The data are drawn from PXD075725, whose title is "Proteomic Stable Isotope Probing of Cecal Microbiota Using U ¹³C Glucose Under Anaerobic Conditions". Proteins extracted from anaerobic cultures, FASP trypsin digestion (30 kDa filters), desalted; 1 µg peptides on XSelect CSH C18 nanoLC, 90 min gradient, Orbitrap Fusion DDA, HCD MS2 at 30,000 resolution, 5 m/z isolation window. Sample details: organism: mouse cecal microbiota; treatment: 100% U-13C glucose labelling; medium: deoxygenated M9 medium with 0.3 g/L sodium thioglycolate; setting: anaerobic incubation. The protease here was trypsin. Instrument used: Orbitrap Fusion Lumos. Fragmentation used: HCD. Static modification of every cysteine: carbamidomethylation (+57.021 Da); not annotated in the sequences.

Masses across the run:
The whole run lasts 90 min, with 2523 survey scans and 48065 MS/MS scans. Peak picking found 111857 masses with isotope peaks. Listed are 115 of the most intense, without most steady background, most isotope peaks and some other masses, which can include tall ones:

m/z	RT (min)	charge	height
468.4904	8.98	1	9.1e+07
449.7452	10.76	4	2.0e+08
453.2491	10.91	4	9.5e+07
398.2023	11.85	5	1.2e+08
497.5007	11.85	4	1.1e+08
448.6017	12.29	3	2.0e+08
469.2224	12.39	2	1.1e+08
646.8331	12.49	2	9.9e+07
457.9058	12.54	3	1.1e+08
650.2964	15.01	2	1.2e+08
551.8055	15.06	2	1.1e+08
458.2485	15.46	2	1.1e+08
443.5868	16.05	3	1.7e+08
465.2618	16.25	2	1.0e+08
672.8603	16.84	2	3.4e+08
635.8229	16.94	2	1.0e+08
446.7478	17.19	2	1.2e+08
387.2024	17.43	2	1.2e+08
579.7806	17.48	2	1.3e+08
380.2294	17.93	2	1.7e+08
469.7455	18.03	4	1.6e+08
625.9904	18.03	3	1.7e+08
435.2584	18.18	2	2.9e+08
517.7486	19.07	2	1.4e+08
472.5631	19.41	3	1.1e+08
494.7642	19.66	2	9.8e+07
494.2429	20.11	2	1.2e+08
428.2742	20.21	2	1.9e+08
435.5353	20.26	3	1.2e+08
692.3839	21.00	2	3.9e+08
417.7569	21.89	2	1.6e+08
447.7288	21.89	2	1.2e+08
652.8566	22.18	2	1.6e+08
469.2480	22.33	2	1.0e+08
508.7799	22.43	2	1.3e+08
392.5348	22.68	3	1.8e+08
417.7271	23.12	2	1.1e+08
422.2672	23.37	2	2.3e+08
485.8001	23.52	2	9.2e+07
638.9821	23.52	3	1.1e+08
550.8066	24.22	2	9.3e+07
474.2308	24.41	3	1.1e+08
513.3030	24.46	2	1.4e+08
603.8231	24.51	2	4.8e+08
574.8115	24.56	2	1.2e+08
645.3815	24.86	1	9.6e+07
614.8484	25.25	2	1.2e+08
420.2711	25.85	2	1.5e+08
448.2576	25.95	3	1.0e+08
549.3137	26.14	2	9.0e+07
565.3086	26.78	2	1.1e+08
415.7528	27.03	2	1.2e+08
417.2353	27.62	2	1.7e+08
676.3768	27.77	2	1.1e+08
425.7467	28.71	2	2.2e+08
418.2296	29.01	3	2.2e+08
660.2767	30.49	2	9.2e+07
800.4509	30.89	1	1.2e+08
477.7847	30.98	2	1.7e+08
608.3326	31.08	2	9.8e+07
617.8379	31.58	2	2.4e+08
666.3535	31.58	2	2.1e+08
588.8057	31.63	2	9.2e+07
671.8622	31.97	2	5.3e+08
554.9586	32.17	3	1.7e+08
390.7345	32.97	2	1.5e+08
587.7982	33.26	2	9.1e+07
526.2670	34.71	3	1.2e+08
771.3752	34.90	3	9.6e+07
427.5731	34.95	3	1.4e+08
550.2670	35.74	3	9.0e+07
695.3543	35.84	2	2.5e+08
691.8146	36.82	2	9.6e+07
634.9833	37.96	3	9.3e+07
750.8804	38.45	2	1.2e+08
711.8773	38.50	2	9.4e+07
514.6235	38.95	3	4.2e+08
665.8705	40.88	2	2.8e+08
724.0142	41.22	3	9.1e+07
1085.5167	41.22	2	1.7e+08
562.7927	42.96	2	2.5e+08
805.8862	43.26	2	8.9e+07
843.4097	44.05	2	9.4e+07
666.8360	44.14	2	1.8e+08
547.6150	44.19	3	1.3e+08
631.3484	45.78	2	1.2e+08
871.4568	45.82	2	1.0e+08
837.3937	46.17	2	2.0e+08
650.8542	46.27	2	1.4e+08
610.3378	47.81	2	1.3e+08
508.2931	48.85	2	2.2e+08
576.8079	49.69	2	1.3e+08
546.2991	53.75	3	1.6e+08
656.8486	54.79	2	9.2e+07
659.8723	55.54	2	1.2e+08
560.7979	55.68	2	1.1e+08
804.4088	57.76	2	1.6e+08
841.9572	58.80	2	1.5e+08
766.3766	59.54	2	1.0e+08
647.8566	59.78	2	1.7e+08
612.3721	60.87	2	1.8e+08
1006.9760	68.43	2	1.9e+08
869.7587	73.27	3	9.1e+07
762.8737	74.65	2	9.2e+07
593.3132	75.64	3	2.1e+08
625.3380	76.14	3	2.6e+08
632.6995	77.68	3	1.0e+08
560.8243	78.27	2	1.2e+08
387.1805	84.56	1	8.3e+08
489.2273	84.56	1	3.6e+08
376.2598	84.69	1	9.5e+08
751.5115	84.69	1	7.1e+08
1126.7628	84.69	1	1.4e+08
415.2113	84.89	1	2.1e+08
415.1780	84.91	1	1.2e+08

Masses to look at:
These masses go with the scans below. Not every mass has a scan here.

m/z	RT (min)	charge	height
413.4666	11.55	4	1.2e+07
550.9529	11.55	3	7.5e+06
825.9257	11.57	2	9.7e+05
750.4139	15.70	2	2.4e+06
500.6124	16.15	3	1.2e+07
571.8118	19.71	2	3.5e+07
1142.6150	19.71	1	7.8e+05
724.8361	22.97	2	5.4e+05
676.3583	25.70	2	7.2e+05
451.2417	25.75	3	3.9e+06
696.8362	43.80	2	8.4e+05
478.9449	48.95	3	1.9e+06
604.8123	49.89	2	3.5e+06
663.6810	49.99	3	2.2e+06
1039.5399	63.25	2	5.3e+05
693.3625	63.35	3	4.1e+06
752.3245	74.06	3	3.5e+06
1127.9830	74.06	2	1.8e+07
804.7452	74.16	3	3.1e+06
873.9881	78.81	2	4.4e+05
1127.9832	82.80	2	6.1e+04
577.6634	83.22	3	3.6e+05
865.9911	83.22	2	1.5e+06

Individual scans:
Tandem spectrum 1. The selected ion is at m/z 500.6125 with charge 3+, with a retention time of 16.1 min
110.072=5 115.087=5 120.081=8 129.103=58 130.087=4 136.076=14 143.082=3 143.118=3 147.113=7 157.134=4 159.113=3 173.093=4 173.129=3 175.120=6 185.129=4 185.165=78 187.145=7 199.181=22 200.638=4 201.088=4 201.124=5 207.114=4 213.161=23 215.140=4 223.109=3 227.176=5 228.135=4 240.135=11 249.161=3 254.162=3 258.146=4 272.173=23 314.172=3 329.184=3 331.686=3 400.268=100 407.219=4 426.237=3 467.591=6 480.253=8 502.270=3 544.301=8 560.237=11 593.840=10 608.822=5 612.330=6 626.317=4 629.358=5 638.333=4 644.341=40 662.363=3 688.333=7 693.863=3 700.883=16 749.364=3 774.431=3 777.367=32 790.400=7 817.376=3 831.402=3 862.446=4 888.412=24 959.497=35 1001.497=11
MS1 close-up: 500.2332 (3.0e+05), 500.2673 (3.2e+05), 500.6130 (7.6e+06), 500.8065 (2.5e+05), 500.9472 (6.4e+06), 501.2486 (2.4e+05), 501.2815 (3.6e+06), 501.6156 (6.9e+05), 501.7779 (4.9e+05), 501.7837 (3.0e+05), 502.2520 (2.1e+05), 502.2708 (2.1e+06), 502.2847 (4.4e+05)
Peptide candidates: {"VLAEKPAEFDPRK": "99%"}
Explained peaks:
ion	m/z
y3	400.268
a2	185.165
y1-H2O	129.103
y11(2+)	644.341
y8	959.497
b2	213.161
y12(2+)	700.883
int EK-H2O	240.135
int PAEFD	560.237
y8(2+)	480.253
immonium F	120.081
y9(2+)	544.301
y1	147.113
y12(3+)	467.591
y10(2+)	608.822
int AE-CO	173.093
int LA-CO	157.134
int AE	201.088
int EK	258.146
y1-NH3	130.087
y3(2+)	200.638
y7	862.446
int LA	185.129
int PR	254.162
y5	662.363
int AEK	329.184
int LAE	314.172
y5(2+)	331.686
int AEKP	426.237

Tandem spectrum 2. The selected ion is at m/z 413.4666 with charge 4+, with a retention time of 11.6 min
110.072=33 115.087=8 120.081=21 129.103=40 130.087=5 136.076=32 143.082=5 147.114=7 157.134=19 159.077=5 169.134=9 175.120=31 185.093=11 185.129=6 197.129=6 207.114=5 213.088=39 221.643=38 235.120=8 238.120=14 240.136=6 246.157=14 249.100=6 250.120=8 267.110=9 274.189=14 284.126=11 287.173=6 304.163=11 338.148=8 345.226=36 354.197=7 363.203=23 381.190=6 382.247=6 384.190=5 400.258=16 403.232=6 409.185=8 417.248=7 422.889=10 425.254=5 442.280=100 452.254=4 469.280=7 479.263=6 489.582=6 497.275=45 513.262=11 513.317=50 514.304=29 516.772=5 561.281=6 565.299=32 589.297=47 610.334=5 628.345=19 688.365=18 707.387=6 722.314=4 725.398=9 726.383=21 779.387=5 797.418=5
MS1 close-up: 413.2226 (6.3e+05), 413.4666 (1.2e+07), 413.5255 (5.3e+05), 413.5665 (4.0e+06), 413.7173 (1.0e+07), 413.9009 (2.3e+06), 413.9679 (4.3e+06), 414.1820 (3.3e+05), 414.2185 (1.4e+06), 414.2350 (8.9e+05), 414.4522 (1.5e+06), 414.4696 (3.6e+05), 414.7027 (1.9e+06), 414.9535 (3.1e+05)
Peptide candidates: {"LAAEHPSEKVGEEVR": "99%"}
Explained peaks:
ion	m/z
y5	589.297
immonium H	110.072
y10(2+)	565.299
y1	175.120
a2	157.134
y6	688.365
y2	274.189
y14(3+)	513.262
y11(3+)	422.889
int AAEH	409.185
int AEH	338.148
b2	185.129
y3	403.232
y13(3+)	489.582
y9(2+)	516.772
Probably co-isolated: KSALNPDAPVAR (3+, m/z 413.57): y2 246.157, b3 287.173, y3 345.226, b4 400.258, y4 442.280, y5 513.317, b5 514.304, y6 628.345, y7 725.398, b7 726.383, b8 797.418

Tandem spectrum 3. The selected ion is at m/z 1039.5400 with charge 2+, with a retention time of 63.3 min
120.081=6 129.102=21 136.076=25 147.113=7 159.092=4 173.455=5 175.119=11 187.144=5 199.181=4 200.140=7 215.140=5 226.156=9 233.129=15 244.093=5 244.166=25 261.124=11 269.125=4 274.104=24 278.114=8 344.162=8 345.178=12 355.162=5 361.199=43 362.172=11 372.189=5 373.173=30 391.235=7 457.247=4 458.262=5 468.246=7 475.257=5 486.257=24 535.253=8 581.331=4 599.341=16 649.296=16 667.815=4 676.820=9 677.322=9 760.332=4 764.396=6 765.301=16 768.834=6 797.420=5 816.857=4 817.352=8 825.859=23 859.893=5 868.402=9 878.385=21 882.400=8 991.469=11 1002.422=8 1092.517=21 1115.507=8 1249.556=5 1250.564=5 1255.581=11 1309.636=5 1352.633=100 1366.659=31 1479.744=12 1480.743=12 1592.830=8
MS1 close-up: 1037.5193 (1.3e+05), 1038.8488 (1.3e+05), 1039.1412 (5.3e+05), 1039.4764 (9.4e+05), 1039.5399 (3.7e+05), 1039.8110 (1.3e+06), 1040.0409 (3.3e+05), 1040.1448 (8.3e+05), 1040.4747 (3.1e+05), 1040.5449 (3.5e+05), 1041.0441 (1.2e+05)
Peptide candidates: {"SADVILIGQCTRPFEFPK": "99%"}
Explained peaks:
ion	m/z
y11	1366.659
b4	373.173
y2	244.166
b5	486.257
b3	274.104
y1-H2O	129.102
b6	599.341
y12 13C	1480.743
y12	1479.744
a4	345.178
y2-H2O	226.156
y13	1592.830
b5-H2O	468.246
y1	147.113
y3	391.235
immonium F	120.081
y6	764.396
b4-H2O	355.162
a5	458.262
y10	1309.636
b6-H2O	581.331

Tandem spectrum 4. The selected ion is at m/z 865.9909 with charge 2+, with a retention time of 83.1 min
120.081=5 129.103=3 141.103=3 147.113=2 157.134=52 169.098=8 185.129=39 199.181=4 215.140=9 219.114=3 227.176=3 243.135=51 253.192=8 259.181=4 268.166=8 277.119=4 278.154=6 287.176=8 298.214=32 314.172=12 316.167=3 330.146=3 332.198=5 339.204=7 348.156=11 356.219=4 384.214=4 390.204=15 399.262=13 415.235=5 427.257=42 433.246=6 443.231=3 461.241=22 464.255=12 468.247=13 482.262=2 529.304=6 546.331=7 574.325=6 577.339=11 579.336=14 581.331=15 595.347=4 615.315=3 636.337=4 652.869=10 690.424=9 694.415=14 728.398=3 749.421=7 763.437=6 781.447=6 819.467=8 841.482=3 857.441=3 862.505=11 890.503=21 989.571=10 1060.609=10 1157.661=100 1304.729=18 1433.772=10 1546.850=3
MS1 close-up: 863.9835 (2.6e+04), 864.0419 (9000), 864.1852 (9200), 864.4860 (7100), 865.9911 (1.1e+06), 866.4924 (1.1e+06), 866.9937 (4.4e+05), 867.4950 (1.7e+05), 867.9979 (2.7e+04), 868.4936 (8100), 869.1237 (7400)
Peptide candidates: {"AIIEFPAVAEILSVMK": "99%"}
Explained peaks:
ion	m/z
y11	1157.661
a2	157.134
int IE	243.135
b4	427.257
b2	185.129
b3	298.214
y8	890.503
y12	1304.729
int PAVAEI	581.331
int IEF	390.204
y11(2+)	579.336
a4	399.262
int PAVAE	468.247
y4	464.255
int AEI	314.172
y5	577.339
y10	1060.609
y13	1433.772
y12(2+)	652.869
y9	989.571
int IE-CO	215.140
y6	690.424
int PAV	268.166
int PA	169.098
y7	819.467
a5	546.331
int PAVA	339.204
b5	574.325
y2	278.154
immonium F	120.081
int FPAV	415.235
int IIE	356.219
int II-CO	199.181
int EF	277.119
int PA-CO	141.103
int II	227.176
y14	1546.850
int FPA	316.167
y1-H2O	129.103
b8	841.482
y1	147.113

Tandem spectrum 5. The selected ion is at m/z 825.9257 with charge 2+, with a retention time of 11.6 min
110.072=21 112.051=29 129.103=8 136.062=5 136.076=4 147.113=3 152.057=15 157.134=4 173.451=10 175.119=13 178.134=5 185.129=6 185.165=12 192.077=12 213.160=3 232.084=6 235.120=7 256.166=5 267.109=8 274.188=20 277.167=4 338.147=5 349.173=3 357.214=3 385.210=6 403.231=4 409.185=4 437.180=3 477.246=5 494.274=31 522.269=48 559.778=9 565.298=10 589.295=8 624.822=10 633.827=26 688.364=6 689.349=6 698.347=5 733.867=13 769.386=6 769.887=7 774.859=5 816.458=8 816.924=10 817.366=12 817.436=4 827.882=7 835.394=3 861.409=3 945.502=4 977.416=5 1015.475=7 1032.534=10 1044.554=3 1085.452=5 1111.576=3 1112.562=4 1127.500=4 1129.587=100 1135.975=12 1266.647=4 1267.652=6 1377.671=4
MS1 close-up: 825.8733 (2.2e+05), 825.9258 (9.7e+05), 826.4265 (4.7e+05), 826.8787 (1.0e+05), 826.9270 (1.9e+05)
Same neutral mass as scan 2, at another charge and at about the same time. Shared peaks include scan 2's b2, y1, y2, y3, y5, y6 and y10(2+).
Peptide candidates: {"LAAEHPSEKVGEEVR": "99%"}
Explained peaks:
ion	m/z
y10	1129.587
b5	522.269
a5	494.274
y11(2+)	633.827
immonium H	110.072
y2	274.188
y1	175.119
y13(2+)	733.867
y9	1032.534
p-H2O(2+)	816.924
b12(2+)	624.822
y10(2+)	565.298
y5	589.295
y7	816.458
int EH	267.109
int HP	235.120
y14(2+) 13C	769.887
y6	688.364
y14(2+)	769.386
b2	185.129
b4	385.210
y11 13C	1267.652
int AEH	338.147
y12(2+)	698.347
b3	256.166
y11	1266.647
y10-NH3	1112.562
b13	1377.671
y3	403.231
int AAEH	409.185
a2	157.134
y8	945.502
b8	835.394
b10-H2O	1044.554
a4	357.214
y10-H2O	1111.576

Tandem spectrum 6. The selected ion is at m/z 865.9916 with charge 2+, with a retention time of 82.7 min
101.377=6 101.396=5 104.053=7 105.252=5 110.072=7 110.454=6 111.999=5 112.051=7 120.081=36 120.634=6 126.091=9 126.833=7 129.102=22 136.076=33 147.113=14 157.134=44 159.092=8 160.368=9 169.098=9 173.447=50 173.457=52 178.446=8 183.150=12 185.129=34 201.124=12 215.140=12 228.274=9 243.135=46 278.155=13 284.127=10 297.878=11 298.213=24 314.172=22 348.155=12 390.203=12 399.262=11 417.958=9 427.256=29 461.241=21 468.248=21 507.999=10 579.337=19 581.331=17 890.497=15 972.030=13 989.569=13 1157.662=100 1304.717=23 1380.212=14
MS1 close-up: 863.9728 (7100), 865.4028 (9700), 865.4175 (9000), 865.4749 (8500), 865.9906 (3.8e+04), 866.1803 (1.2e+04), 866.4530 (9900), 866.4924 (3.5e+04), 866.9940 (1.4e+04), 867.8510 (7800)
Same precursor as scan 4 and at about the same time. The peaks in common include scan 4's b4, y1, y2, y8, y9, y11, y11(2+) and y12.
Peptide candidates: {"AIIEFPAVAEILSVMK": "99%"}
Explained peaks:
ion	m/z
y11	1157.662
int IE	243.135
a2	157.134
immonium F	120.081
b2	185.129
b4	427.256
b3	298.213
y12	1304.717
int AEI	314.172
y1-H2O	129.102
int PAVAE	468.248
y11(2+)	579.337
int PAVAEI	581.331
y8	890.497
y1	147.113
y2	278.155
y9	989.569
int LS	201.124
int IE-CO	215.140
int IEF	390.203
a4	399.262
int PA	169.098
immonium M	104.053

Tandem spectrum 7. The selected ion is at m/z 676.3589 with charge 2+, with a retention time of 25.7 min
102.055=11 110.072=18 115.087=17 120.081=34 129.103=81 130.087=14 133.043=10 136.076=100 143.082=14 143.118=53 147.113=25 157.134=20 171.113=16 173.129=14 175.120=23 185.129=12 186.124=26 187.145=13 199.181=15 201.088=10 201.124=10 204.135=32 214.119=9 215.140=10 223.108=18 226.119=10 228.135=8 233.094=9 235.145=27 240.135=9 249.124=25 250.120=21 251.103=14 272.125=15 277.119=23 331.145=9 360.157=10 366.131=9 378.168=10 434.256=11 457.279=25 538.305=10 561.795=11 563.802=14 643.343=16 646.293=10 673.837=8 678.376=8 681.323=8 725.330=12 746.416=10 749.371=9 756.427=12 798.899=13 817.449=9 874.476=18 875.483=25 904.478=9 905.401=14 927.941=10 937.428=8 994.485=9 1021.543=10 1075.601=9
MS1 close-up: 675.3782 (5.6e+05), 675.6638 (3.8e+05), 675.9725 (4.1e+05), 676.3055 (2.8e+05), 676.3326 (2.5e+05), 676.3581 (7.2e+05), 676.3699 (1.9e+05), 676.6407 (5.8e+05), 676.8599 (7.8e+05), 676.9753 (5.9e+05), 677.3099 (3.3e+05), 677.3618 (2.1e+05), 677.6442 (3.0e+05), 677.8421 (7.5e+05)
Peptide candidates: {"FETVTDKDVLGK": "90%"}
Explained peaks:
ion	m/z
y1-H2O	129.103
immonium F	120.081
y2	204.135
y2-H2O	186.124
y8	875.483
a2	249.124
y1	147.113
b2	277.119
y1-NH3	130.087
y7-H2O	756.427
immonium E	102.055
b3	378.168
b3-H2O	360.157
y10(2+)	538.305
y10	1075.601

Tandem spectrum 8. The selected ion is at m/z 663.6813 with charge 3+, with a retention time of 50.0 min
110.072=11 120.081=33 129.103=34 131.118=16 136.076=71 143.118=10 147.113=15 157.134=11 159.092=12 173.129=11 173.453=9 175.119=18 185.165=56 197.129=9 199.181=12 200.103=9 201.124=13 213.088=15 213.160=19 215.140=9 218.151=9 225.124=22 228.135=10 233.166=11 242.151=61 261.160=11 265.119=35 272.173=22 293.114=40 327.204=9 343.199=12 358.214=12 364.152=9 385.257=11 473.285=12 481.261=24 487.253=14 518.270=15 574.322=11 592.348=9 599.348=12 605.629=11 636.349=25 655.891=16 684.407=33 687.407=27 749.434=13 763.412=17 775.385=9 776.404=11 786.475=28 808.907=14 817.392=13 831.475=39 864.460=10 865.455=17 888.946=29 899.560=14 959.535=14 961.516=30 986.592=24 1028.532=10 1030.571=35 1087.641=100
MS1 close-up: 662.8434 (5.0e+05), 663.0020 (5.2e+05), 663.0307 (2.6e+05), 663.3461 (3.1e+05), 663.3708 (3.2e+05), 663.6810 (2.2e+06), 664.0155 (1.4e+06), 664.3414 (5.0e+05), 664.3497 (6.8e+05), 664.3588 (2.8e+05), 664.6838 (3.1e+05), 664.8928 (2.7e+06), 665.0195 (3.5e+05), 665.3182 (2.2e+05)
Peptide candidates: none found

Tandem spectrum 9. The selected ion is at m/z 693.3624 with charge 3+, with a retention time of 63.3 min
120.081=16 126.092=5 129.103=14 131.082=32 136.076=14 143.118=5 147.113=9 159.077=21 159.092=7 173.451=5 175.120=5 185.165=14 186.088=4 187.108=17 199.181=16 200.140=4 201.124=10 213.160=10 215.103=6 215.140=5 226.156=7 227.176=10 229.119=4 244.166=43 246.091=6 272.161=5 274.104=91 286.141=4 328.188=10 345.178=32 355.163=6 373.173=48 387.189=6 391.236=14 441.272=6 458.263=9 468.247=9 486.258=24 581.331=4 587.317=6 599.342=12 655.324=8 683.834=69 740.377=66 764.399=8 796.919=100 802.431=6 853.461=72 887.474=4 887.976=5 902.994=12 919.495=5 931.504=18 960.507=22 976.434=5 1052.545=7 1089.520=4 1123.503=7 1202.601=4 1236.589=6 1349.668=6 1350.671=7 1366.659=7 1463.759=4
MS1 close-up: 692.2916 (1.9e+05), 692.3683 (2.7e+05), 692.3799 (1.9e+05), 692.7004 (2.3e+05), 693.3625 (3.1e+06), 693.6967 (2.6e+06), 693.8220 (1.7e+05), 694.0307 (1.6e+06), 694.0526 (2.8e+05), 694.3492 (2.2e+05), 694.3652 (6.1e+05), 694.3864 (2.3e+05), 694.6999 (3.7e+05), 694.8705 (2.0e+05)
The same neutral mass as scan 3, in a different charge state and at about the same time. The peaks in common include scan 3's b4, b5, b6, y1, y2, y3, y6 and y11.
Peptide candidates: {"SADVILIGQCTRPFEFPK": "99%"}
Explained peaks:
ion	m/z
y13(2+)	796.919
b3	274.104
y14(2+)	853.461
y11(2+)	683.834
y12(2+)	740.377
b4	373.173
y2	244.166
a4	345.178
a2	131.082
b5	486.258
y16(2+)	960.507
b2	159.077
int DV-CO	187.108
immonium F	120.081
int IL-CO	199.181
y1-H2O	129.103
int VI-CO	185.165
y3	391.236
y15(2+)	902.994
b6	599.342
int IL	227.176
int DVI	328.188
int VI	213.160
b5-H2O	468.247
y1	147.113
a5	458.263
y10(2+)	655.324
y6	764.399
y11	1366.659
y2-H2O	226.156
int DVIL	441.272
b4-H2O	355.163
int DV	215.103
b6-H2O	581.331
int ADV	286.141
int GQ	186.088

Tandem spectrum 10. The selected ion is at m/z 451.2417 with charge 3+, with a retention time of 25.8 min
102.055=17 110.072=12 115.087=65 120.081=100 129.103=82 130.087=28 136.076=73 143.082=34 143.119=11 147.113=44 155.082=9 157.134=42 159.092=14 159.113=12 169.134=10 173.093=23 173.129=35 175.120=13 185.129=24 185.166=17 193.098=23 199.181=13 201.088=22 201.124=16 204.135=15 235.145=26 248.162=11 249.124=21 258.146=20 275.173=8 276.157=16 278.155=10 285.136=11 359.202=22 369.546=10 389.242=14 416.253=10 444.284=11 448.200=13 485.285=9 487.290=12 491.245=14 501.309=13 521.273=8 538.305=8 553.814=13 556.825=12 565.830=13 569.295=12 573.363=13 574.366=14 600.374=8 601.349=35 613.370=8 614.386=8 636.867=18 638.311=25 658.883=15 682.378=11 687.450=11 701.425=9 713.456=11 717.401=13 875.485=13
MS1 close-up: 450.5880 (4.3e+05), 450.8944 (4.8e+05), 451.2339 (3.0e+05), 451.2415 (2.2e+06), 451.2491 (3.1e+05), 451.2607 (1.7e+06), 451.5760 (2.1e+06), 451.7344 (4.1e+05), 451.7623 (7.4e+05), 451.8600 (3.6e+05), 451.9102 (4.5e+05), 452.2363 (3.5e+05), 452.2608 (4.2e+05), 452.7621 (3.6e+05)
Same neutral mass as scan 7, in a different charge state and at about the same time. The peaks in common include scan 7's y1, y2, y8 and y10(2+).
Peptide candidates: {"FETVTDKDVLGK": "90%"}
Explained peaks:
ion	m/z
immonium F	120.081
y1-H2O	129.103
y1	147.113
y1-NH3	130.087
a2	249.124
immonium E	102.055
y2	204.135
y8	875.485
y3(2+)	159.113
y10(2+)	538.305

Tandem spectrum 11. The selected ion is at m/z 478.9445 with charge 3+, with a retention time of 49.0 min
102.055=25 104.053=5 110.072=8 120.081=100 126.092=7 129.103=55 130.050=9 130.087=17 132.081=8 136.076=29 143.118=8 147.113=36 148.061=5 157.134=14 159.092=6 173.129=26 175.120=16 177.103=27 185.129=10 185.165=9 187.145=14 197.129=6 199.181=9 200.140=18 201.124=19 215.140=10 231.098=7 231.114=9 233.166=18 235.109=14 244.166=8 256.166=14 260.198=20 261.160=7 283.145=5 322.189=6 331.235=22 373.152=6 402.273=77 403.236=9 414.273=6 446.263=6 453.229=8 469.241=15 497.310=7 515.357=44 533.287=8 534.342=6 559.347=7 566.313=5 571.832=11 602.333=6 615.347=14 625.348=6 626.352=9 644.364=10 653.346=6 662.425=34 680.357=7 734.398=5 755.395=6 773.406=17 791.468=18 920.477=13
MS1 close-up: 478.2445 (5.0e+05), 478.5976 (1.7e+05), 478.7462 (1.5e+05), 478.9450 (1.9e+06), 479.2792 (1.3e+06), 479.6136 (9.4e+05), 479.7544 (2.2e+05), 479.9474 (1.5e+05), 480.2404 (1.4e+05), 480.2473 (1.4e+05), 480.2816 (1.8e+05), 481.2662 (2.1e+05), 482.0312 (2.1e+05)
Peptide candidates: none found

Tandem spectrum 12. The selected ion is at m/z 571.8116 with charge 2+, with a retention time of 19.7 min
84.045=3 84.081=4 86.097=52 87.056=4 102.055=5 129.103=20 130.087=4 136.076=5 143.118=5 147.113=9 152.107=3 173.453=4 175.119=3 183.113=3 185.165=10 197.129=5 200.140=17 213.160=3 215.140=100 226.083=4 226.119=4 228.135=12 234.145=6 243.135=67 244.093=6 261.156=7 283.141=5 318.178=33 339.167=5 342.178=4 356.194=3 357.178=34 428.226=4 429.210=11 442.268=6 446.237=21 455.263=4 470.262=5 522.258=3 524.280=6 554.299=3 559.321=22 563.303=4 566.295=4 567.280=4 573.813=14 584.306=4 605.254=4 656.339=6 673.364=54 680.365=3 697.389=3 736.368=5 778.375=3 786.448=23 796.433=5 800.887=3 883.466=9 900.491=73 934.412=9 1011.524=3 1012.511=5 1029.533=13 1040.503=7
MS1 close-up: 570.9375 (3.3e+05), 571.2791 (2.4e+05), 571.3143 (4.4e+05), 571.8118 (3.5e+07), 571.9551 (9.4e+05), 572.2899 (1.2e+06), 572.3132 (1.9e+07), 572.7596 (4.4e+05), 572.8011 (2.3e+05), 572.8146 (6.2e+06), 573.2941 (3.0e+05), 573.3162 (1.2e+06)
Peptide candidates: {"LENLNLQGNK": "99%"}
Explained peaks:
ion	m/z
a2	215.140
y8	900.491
b2	243.135
y6	673.364
immonium L/I	86.097
b3	357.178
y3	318.178
y7	786.448
y5	559.321
y4	446.237
y1-H2O	129.103
int NL-CO	200.140
y9	1029.533
int NL	228.135
y4-NH3	429.210
y1	147.113
y8-NH3	883.466
y2	261.156
y6-NH3	656.339
a4	442.268
int EN	244.093
immonium E	102.055
y9-NH3	1012.511
b4	470.262
b3-H2O	339.167
int NLN	342.178
y1-NH3	130.087
int NLNL	455.263
y4-H2O	428.226
b5-NH3	567.280
immonium K-NH3	84.081
b5-H2O	566.295
b5	584.306
int EN-H2O	226.083
p-NH3(2+)	563.303
immonium N	87.056
immonium E-H2O	84.045
b6	697.389
y9-H2O	1011.524
b6-NH3	680.365
int NLQ	356.194

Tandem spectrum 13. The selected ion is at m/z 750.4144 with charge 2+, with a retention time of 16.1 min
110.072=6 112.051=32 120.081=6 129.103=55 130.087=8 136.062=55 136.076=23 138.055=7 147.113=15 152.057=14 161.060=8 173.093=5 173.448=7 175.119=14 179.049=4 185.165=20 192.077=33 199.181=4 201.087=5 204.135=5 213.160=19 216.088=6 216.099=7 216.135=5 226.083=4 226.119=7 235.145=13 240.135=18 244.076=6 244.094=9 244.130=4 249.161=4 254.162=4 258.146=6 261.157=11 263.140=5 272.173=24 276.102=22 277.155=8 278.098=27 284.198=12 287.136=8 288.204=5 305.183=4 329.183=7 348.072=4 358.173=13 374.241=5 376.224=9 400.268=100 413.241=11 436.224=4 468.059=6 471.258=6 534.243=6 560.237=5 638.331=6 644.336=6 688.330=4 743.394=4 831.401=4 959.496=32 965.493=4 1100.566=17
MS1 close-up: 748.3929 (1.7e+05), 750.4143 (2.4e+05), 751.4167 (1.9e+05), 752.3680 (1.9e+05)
The same neutral mass as scan 1, in a different charge state and at about the same time. Shared peaks include that scan's b2, y1, y3, y8 and y11(2+).
Peptide candidates: {"VLAEKPAEFDPRK": "98%"}
Explained peaks:
ion	m/z
y3	400.268
y1-H2O	129.103
y8	959.496
a2	185.165
b2	213.160
b10	1100.566
y1	147.113
b3	284.198
b4	413.241
y1-NH3	130.087
int AEK	329.183
immonium F	120.081
y11(2+)	644.336
int PAEFD	560.237

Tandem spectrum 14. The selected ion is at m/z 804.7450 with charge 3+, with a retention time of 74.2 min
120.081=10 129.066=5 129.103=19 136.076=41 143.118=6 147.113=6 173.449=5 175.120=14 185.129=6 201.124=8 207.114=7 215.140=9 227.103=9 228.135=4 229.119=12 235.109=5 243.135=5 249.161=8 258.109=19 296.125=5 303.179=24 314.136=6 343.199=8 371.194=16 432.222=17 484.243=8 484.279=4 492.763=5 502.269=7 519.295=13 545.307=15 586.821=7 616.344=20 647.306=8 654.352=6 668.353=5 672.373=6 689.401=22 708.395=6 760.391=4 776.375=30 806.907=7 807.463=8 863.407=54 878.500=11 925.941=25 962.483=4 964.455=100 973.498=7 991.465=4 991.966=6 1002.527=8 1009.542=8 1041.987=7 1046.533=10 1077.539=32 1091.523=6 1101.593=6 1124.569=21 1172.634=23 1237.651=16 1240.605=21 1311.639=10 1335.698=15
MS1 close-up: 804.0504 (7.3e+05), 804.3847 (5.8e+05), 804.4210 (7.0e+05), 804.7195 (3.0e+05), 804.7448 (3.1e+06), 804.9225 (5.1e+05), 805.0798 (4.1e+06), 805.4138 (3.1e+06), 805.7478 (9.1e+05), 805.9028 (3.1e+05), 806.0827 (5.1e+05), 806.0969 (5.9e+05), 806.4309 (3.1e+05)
Peptide candidates: {"GLKLNYPESVAYITSCALEGAR": "99%"}
Explained peaks:
ion	m/z
y9	964.455
y8	863.407
immonium Y	136.076
y10	1077.539
y7	776.375
y3	303.179
b11	1172.634
b6	689.401
y11	1240.605
y6	616.344
int EGA	258.109
y4	432.222
int ALEG	371.194
y5	545.307
b12	1335.698
y1	175.120
int KLNY	519.295
b19-H2O(2+)	1046.533
y12	1311.639
int IT	215.140
int PE	227.103
int PESVA	484.243
b9	1002.527
int PESVAY	647.306
b11(2+)	586.821
int AY-CO	207.114
int PES	314.136
y18-H2O(2+)	991.966
b10	1101.593
b6-NH3	672.373
int AL	185.129
a2	143.118
int GA	129.066
b12(2+)	668.353
int LE	243.135
int PES-H2O	296.125
int AY	235.109
b9-H2O(2+)	492.763
int LN	228.135

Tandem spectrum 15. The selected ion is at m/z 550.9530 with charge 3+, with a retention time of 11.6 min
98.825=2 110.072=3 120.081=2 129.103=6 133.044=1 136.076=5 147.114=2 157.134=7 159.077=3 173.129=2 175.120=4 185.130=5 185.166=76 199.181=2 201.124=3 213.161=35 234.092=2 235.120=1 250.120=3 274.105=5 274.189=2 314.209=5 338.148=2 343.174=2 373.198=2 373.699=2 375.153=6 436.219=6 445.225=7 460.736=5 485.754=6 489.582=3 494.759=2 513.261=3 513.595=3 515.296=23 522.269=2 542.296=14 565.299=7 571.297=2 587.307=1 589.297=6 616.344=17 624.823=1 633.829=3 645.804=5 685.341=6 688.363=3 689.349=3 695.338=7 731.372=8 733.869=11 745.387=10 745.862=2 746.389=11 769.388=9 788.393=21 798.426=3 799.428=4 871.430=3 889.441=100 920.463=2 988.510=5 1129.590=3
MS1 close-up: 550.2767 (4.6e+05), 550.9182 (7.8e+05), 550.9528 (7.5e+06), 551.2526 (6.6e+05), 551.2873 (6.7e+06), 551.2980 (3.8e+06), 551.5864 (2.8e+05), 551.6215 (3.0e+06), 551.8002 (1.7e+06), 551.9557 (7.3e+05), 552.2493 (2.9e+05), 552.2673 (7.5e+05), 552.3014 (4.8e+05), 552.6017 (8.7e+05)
The same neutral mass as scan 2, at another charge and at about the same time. Recurring here: scan 2's b2, y1, y2, y5, y6, y10(2+), y13(3+) and y14(3+).
Peptide candidates: {"LAAEHPSEKVGEEVR": "90%"}
Explained peaks:
ion	m/z
y13(2+)	733.869
y14(2+)	769.388
a2	157.134
y10(2+)	565.299
y5	589.297
b2	185.130
y7-NH3	799.428
y1	175.120
y10	1129.590
y11(2+)	633.829
y14(3+) 13C	513.595
immonium H	110.072
y14(3+)	513.261
y6	688.363
y13(3+)	489.582
y2	274.189
b5	522.269
b12(2+)	624.823
Probably co-isolated: IVTGDTPATAR (2+, m/z 551.30): b2 213.161, b3 314.209, y5 515.296, b6 587.307, y6 616.344, y7 731.372, y8 788.393, y9 889.441, y10 988.510

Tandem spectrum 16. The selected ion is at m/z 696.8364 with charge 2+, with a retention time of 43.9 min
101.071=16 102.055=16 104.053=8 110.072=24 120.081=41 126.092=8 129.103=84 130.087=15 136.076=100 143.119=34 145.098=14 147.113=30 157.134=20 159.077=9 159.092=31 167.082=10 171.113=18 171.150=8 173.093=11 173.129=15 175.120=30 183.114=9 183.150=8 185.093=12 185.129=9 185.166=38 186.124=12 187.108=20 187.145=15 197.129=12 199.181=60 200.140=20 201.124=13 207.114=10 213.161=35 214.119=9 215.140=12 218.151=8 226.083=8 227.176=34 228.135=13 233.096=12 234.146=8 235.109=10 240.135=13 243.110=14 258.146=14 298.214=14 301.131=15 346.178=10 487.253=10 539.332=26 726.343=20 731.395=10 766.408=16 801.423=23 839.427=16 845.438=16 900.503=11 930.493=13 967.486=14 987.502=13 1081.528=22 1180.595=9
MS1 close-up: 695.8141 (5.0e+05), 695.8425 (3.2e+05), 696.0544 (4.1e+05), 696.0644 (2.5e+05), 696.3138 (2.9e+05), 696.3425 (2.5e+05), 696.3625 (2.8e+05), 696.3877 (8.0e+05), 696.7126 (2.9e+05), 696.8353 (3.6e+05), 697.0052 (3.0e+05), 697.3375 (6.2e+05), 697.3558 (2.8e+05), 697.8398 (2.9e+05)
Peptide candidates: {"QNYWGDNVLGAR": "90%"}
Explained peaks:
ion	m/z
immonium Y	136.076
immonium W	159.092
y1	175.120
y8	801.423
a1	101.071
b2	243.110
y9	987.502
b2-NH3	226.083

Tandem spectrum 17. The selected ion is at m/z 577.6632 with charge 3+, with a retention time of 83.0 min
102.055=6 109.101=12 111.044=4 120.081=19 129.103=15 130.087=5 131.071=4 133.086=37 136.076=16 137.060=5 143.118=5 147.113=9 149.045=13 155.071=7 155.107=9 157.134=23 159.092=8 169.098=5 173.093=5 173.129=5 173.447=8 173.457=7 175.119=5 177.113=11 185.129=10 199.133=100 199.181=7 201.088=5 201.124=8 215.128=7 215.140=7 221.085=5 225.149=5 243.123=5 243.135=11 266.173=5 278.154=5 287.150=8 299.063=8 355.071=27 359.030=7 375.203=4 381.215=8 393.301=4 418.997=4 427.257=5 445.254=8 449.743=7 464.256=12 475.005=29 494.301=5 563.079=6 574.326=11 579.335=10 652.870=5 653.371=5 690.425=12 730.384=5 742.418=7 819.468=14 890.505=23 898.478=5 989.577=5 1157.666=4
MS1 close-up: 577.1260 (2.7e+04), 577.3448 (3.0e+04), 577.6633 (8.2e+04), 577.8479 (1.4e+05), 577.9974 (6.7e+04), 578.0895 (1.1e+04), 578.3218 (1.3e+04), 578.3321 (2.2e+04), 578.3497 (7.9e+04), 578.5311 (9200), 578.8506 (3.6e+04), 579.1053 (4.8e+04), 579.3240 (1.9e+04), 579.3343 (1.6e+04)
The same neutral mass as scan 4, in a different charge state and at about the same time. Shared peaks include that scan's y4, y6, y7, y8, y9, y11, y11(2+) and y12(2+).
Peptide candidates: {"AIIEFPAVAEILSVMK": "99%"}
Explained peaks:
ion	m/z
y8	890.505
a2	157.134
immonium F	120.081
y1-H2O	129.103
y7	819.468
y6	690.425
y4	464.256
b5	574.326
b2	185.129
y11(2+)	579.335
y1	147.113
b7	742.418
immonium E	102.055
y9	989.577
b4	427.257
b6-H2O	653.371
y12(2+)	652.870
y1-NH3	130.087
y2	278.154
y11	1157.666

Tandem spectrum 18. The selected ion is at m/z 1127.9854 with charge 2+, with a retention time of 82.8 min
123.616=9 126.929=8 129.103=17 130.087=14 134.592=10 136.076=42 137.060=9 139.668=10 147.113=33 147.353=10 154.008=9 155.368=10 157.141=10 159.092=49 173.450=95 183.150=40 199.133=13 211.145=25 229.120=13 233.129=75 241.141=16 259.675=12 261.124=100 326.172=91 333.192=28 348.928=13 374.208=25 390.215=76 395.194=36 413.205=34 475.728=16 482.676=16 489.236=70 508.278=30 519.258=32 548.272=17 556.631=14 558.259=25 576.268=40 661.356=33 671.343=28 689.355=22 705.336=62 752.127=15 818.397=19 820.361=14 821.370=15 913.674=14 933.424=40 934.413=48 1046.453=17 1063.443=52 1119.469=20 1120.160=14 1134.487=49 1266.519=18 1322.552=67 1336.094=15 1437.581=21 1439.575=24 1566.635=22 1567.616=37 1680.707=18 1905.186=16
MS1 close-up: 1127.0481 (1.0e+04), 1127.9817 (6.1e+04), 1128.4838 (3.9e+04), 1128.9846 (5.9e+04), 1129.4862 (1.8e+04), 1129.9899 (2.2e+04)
Peptide candidates: {"YPIDSIEDGMAENDWEGWK": "99%"}
Explained peaks:
ion	m/z
b2	261.124
int PID	326.172
y3	390.215
a2	233.129
b4	489.236
y11	1322.552
y5	705.336
y8	1063.443
immonium W	159.092
y9	1134.487
y7	934.413
immonium Y	136.076
b8	933.424
int PI-CO	183.150
b5	576.268
int PIDS	413.205
a6	661.356
y1	147.113
y4	519.258
y2	333.192
b6-H2O	671.343
b3	374.208
int PI	211.145
b5-H2O	558.259
y13	1566.635
b6	689.355
y12	1437.581
p-NH3(2+)	1119.469
b7	818.397
y1-H2O	129.103
y18(2+)	1046.453
a5	548.272
y1-NH3	130.087
y6	820.361
int ID	229.120

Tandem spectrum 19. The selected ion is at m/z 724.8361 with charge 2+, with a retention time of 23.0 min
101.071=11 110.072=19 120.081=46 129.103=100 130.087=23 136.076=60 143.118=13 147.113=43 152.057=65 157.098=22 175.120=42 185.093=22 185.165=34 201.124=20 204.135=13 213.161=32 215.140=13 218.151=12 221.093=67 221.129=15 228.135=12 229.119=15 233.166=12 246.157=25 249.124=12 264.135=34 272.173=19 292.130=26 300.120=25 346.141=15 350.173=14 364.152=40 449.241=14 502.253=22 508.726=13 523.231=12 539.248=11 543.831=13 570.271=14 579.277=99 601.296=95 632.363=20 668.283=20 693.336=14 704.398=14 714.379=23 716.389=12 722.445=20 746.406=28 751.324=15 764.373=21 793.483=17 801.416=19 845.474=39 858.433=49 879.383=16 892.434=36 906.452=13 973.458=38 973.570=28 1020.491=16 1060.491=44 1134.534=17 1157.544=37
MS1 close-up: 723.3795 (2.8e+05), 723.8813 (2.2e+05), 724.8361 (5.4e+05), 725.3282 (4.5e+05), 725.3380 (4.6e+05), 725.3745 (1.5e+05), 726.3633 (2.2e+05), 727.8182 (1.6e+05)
Peptide candidates: {"YGAPSDGSLPEEAR": "99%"}
Explained peaks:
ion	m/z
y11(2+)	579.277
y5	601.296
b2	221.093
immonium Y	136.076
y8	858.433
y10	1060.491
y1	175.120
y9	973.458
y11	1157.544
a3	264.135
b3	292.130
int PSD	300.120
y2	246.157
y6	714.379
y7	801.416
y11-H2O(2+)	570.271
Probably co-isolated: FTDIKVNPTTSVK (2+, m/z 725.40): y1 147.113, b2 249.124, b3 364.152, y6 632.363, b6 704.398, y7 746.406, y8 845.474, y9 973.570

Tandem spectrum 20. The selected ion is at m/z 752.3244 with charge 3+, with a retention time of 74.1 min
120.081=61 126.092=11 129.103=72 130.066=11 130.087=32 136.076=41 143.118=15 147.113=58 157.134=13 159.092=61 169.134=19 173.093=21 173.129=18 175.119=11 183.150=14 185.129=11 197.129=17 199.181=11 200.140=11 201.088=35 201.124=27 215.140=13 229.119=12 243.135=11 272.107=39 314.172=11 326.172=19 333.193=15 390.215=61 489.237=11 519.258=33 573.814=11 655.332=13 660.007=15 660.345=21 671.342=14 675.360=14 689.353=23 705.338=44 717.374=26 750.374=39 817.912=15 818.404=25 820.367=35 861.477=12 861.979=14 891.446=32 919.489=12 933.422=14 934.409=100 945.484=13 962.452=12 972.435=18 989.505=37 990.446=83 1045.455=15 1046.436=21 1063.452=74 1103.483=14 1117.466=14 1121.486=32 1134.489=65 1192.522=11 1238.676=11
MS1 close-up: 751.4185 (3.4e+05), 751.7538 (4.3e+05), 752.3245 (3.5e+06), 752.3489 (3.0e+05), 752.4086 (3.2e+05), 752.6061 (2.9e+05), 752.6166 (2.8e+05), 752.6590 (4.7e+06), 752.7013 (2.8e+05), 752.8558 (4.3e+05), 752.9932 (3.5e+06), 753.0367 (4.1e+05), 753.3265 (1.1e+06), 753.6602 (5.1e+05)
The same neutral mass as scan 18, at another charge, but 9 min earlier. Shared peaks include that scan's y2, y3, y4, y5, y6, y7, y8 and y9.
Peptide candidates: {"YPIDSIEDGMAENDWEGWK": "98%"}
Explained peaks:
ion	m/z
y7	934.409
b9	990.446
y8	1063.452
y1-H2O	129.103
y9	1134.489
immonium W	159.092
y3	390.215
y1	147.113
y5	705.338
immonium Y	136.076
int AE	201.088
y6	820.367
y4	519.258
y1-NH3	130.087
b10	1121.486
int SI	201.124
b7	818.404
b6	689.353
int AE-CO	173.093
int PID	326.172
int SI-CO	173.129
b9-H2O	972.435
y2	333.193
b10-H2O	1103.483
y9-NH3	1117.466
b8	933.422
b6-H2O	671.342
int PIDSIE	655.332
int IE-CO	215.140
a9	962.452
int ID	229.119
b4	489.237
b11	1192.522
int IE	243.135

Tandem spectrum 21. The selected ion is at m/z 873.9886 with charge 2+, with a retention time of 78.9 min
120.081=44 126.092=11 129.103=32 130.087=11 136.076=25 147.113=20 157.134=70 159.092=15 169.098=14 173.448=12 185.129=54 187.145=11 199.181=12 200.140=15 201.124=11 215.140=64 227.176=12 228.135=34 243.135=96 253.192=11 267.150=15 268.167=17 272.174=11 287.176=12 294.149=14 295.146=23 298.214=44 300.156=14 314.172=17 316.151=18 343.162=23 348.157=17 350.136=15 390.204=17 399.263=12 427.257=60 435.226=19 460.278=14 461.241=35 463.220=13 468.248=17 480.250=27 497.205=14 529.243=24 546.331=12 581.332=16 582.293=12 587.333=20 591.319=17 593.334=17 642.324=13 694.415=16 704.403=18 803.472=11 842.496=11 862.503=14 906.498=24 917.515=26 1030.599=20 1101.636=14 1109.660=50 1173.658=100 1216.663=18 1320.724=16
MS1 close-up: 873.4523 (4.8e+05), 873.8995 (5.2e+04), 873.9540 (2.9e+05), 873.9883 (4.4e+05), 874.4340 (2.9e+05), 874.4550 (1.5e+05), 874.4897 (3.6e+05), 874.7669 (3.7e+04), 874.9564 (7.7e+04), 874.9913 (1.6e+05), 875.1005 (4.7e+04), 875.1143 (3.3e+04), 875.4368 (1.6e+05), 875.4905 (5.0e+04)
Compared with scan 6, this peptide measures about 15.99 Da heavier. Recurring here: that scan's b2, b3, b4 and y1. Moved by the same mass, divided by the ion's charge: that scan's y2 to 294.149, y8 to 906.498, y11 to 1173.658, y11(2+) to 587.333, y12 to 1320.724.
Peptide candidates: {"AIIEFPAVAEILSVM(ox)K": "99%"}
Explained peaks:
ion	m/z
y11	1173.658
a2	157.134
b4	427.257
b2	185.129
y11-CH4SO	1109.660
b3	298.214
immonium F	120.081
y1-H2O	129.103
y4	480.250
y8	906.498
y11(2+)	587.333
y1	147.113
y5	593.334
int PAVAE	468.248
int AEI	314.172
int IEF	390.204
int PAV	268.167
int PAVAEI	581.332
y12	1320.724
y2	294.149
y4-NH3	463.220
a4	399.263
y1-NH3	130.087
y8-CH4SO	842.496
Probably co-isolated: LEGTEDALNVIMEAIK (2+, m/z 873.45): b2 243.135, b3 300.156, y4 460.278, y5 591.319, y6 704.403, y7 803.472, y8 917.515, y9 1030.599, y10 1101.636, y11 1216.663

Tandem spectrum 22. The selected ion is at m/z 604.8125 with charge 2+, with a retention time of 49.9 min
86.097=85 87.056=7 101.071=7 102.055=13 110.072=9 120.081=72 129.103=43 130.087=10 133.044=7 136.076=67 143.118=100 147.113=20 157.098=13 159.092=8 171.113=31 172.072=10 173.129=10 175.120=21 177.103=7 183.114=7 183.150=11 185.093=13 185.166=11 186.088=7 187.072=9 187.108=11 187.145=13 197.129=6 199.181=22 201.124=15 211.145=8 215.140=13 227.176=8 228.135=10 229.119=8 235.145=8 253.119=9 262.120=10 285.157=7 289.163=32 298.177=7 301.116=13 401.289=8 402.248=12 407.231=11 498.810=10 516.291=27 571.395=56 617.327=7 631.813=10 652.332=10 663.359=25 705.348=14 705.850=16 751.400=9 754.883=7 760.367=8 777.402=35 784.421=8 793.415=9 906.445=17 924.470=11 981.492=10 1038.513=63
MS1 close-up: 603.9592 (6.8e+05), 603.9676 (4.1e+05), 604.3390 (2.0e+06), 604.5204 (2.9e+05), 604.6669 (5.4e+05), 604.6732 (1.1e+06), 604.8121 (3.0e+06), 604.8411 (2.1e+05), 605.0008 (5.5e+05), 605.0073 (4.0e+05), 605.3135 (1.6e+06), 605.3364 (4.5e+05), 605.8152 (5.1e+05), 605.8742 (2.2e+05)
Peptide candidates: {"AVGGFNFNIGGR": "99%"}
Explained peaks:
ion	m/z
a2	143.118
immonium L/I	86.097
immonium F	120.081
y10	1038.513
int VG-CO	129.103
y7	777.402
y3	289.163
b2	171.113
y5	516.291
y6	663.359
y1	175.120
int VG	157.098
y4	402.248
y8	924.470
y9	981.492
b3	228.135
int FN	262.120
immonium N	87.056
b4	285.157

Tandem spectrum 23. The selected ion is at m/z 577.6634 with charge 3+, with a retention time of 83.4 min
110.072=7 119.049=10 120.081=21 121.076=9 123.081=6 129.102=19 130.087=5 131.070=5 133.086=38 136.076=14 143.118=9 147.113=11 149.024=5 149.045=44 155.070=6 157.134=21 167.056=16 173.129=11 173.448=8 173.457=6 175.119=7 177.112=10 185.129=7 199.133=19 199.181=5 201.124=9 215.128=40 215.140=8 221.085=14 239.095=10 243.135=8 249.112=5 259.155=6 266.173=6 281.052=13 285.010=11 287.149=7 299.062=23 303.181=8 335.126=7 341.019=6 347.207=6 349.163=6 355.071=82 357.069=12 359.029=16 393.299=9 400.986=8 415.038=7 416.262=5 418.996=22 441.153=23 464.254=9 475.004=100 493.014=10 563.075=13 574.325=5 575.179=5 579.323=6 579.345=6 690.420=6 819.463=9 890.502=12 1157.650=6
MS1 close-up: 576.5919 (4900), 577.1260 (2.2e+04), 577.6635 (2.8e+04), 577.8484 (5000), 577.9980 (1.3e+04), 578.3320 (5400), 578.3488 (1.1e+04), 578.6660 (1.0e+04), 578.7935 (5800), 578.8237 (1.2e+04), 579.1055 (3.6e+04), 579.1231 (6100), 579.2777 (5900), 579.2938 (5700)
The same neutral mass as scan 6, at another charge. Shared peaks include scan 6's b2, y1, y8 and y11.
Peptide candidates: {"AIIEFPAVAEILSVMK": "90%"}
Explained peaks:
ion	m/z
immonium F	120.081
a2	157.134
y1-H2O	129.102
y8	890.502
y1	147.113
y4	464.254
y7	819.463
b2	185.129
y6	690.420
y11	1157.650
y1-NH3	130.087
b5	574.325

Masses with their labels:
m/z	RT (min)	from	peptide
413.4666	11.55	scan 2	LAAEHPSEKVGEEVR
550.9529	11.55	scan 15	LAAEHPSEKVGEEVR
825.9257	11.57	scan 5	LAAEHPSEKVGEEVR
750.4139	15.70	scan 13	VLAEKPAEFDPRK
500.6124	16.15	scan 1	VLAEKPAEFDPRK
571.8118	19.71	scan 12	LENLNLQGNK
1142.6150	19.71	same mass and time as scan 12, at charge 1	LENLNLQGNK
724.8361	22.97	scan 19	YGAPSDGSLPEEAR
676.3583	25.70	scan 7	FETVTDKDVLGK
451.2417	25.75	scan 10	FETVTDKDVLGK
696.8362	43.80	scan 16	QNYWGDNVLGAR
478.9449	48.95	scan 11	unlabelled
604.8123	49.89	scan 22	AVGGFNFNIGGR
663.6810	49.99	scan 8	unlabelled
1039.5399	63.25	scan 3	SADVILIGQCTRPFEFPK
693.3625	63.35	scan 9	SADVILIGQCTRPFEFPK
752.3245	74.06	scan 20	YPIDSIEDGMAENDWEGWK
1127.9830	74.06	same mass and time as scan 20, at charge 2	YPIDSIEDGMAENDWEGWK
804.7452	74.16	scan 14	GLKLNYPESVAYITSCALEGAR
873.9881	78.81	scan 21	AIIEFPAVAEILSVM(ox)K
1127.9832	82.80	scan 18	YPIDSIEDGMAENDWEGWK
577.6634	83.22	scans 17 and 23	AIIEFPAVAEILSVMK
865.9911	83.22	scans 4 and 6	AIIEFPAVAEILSVMK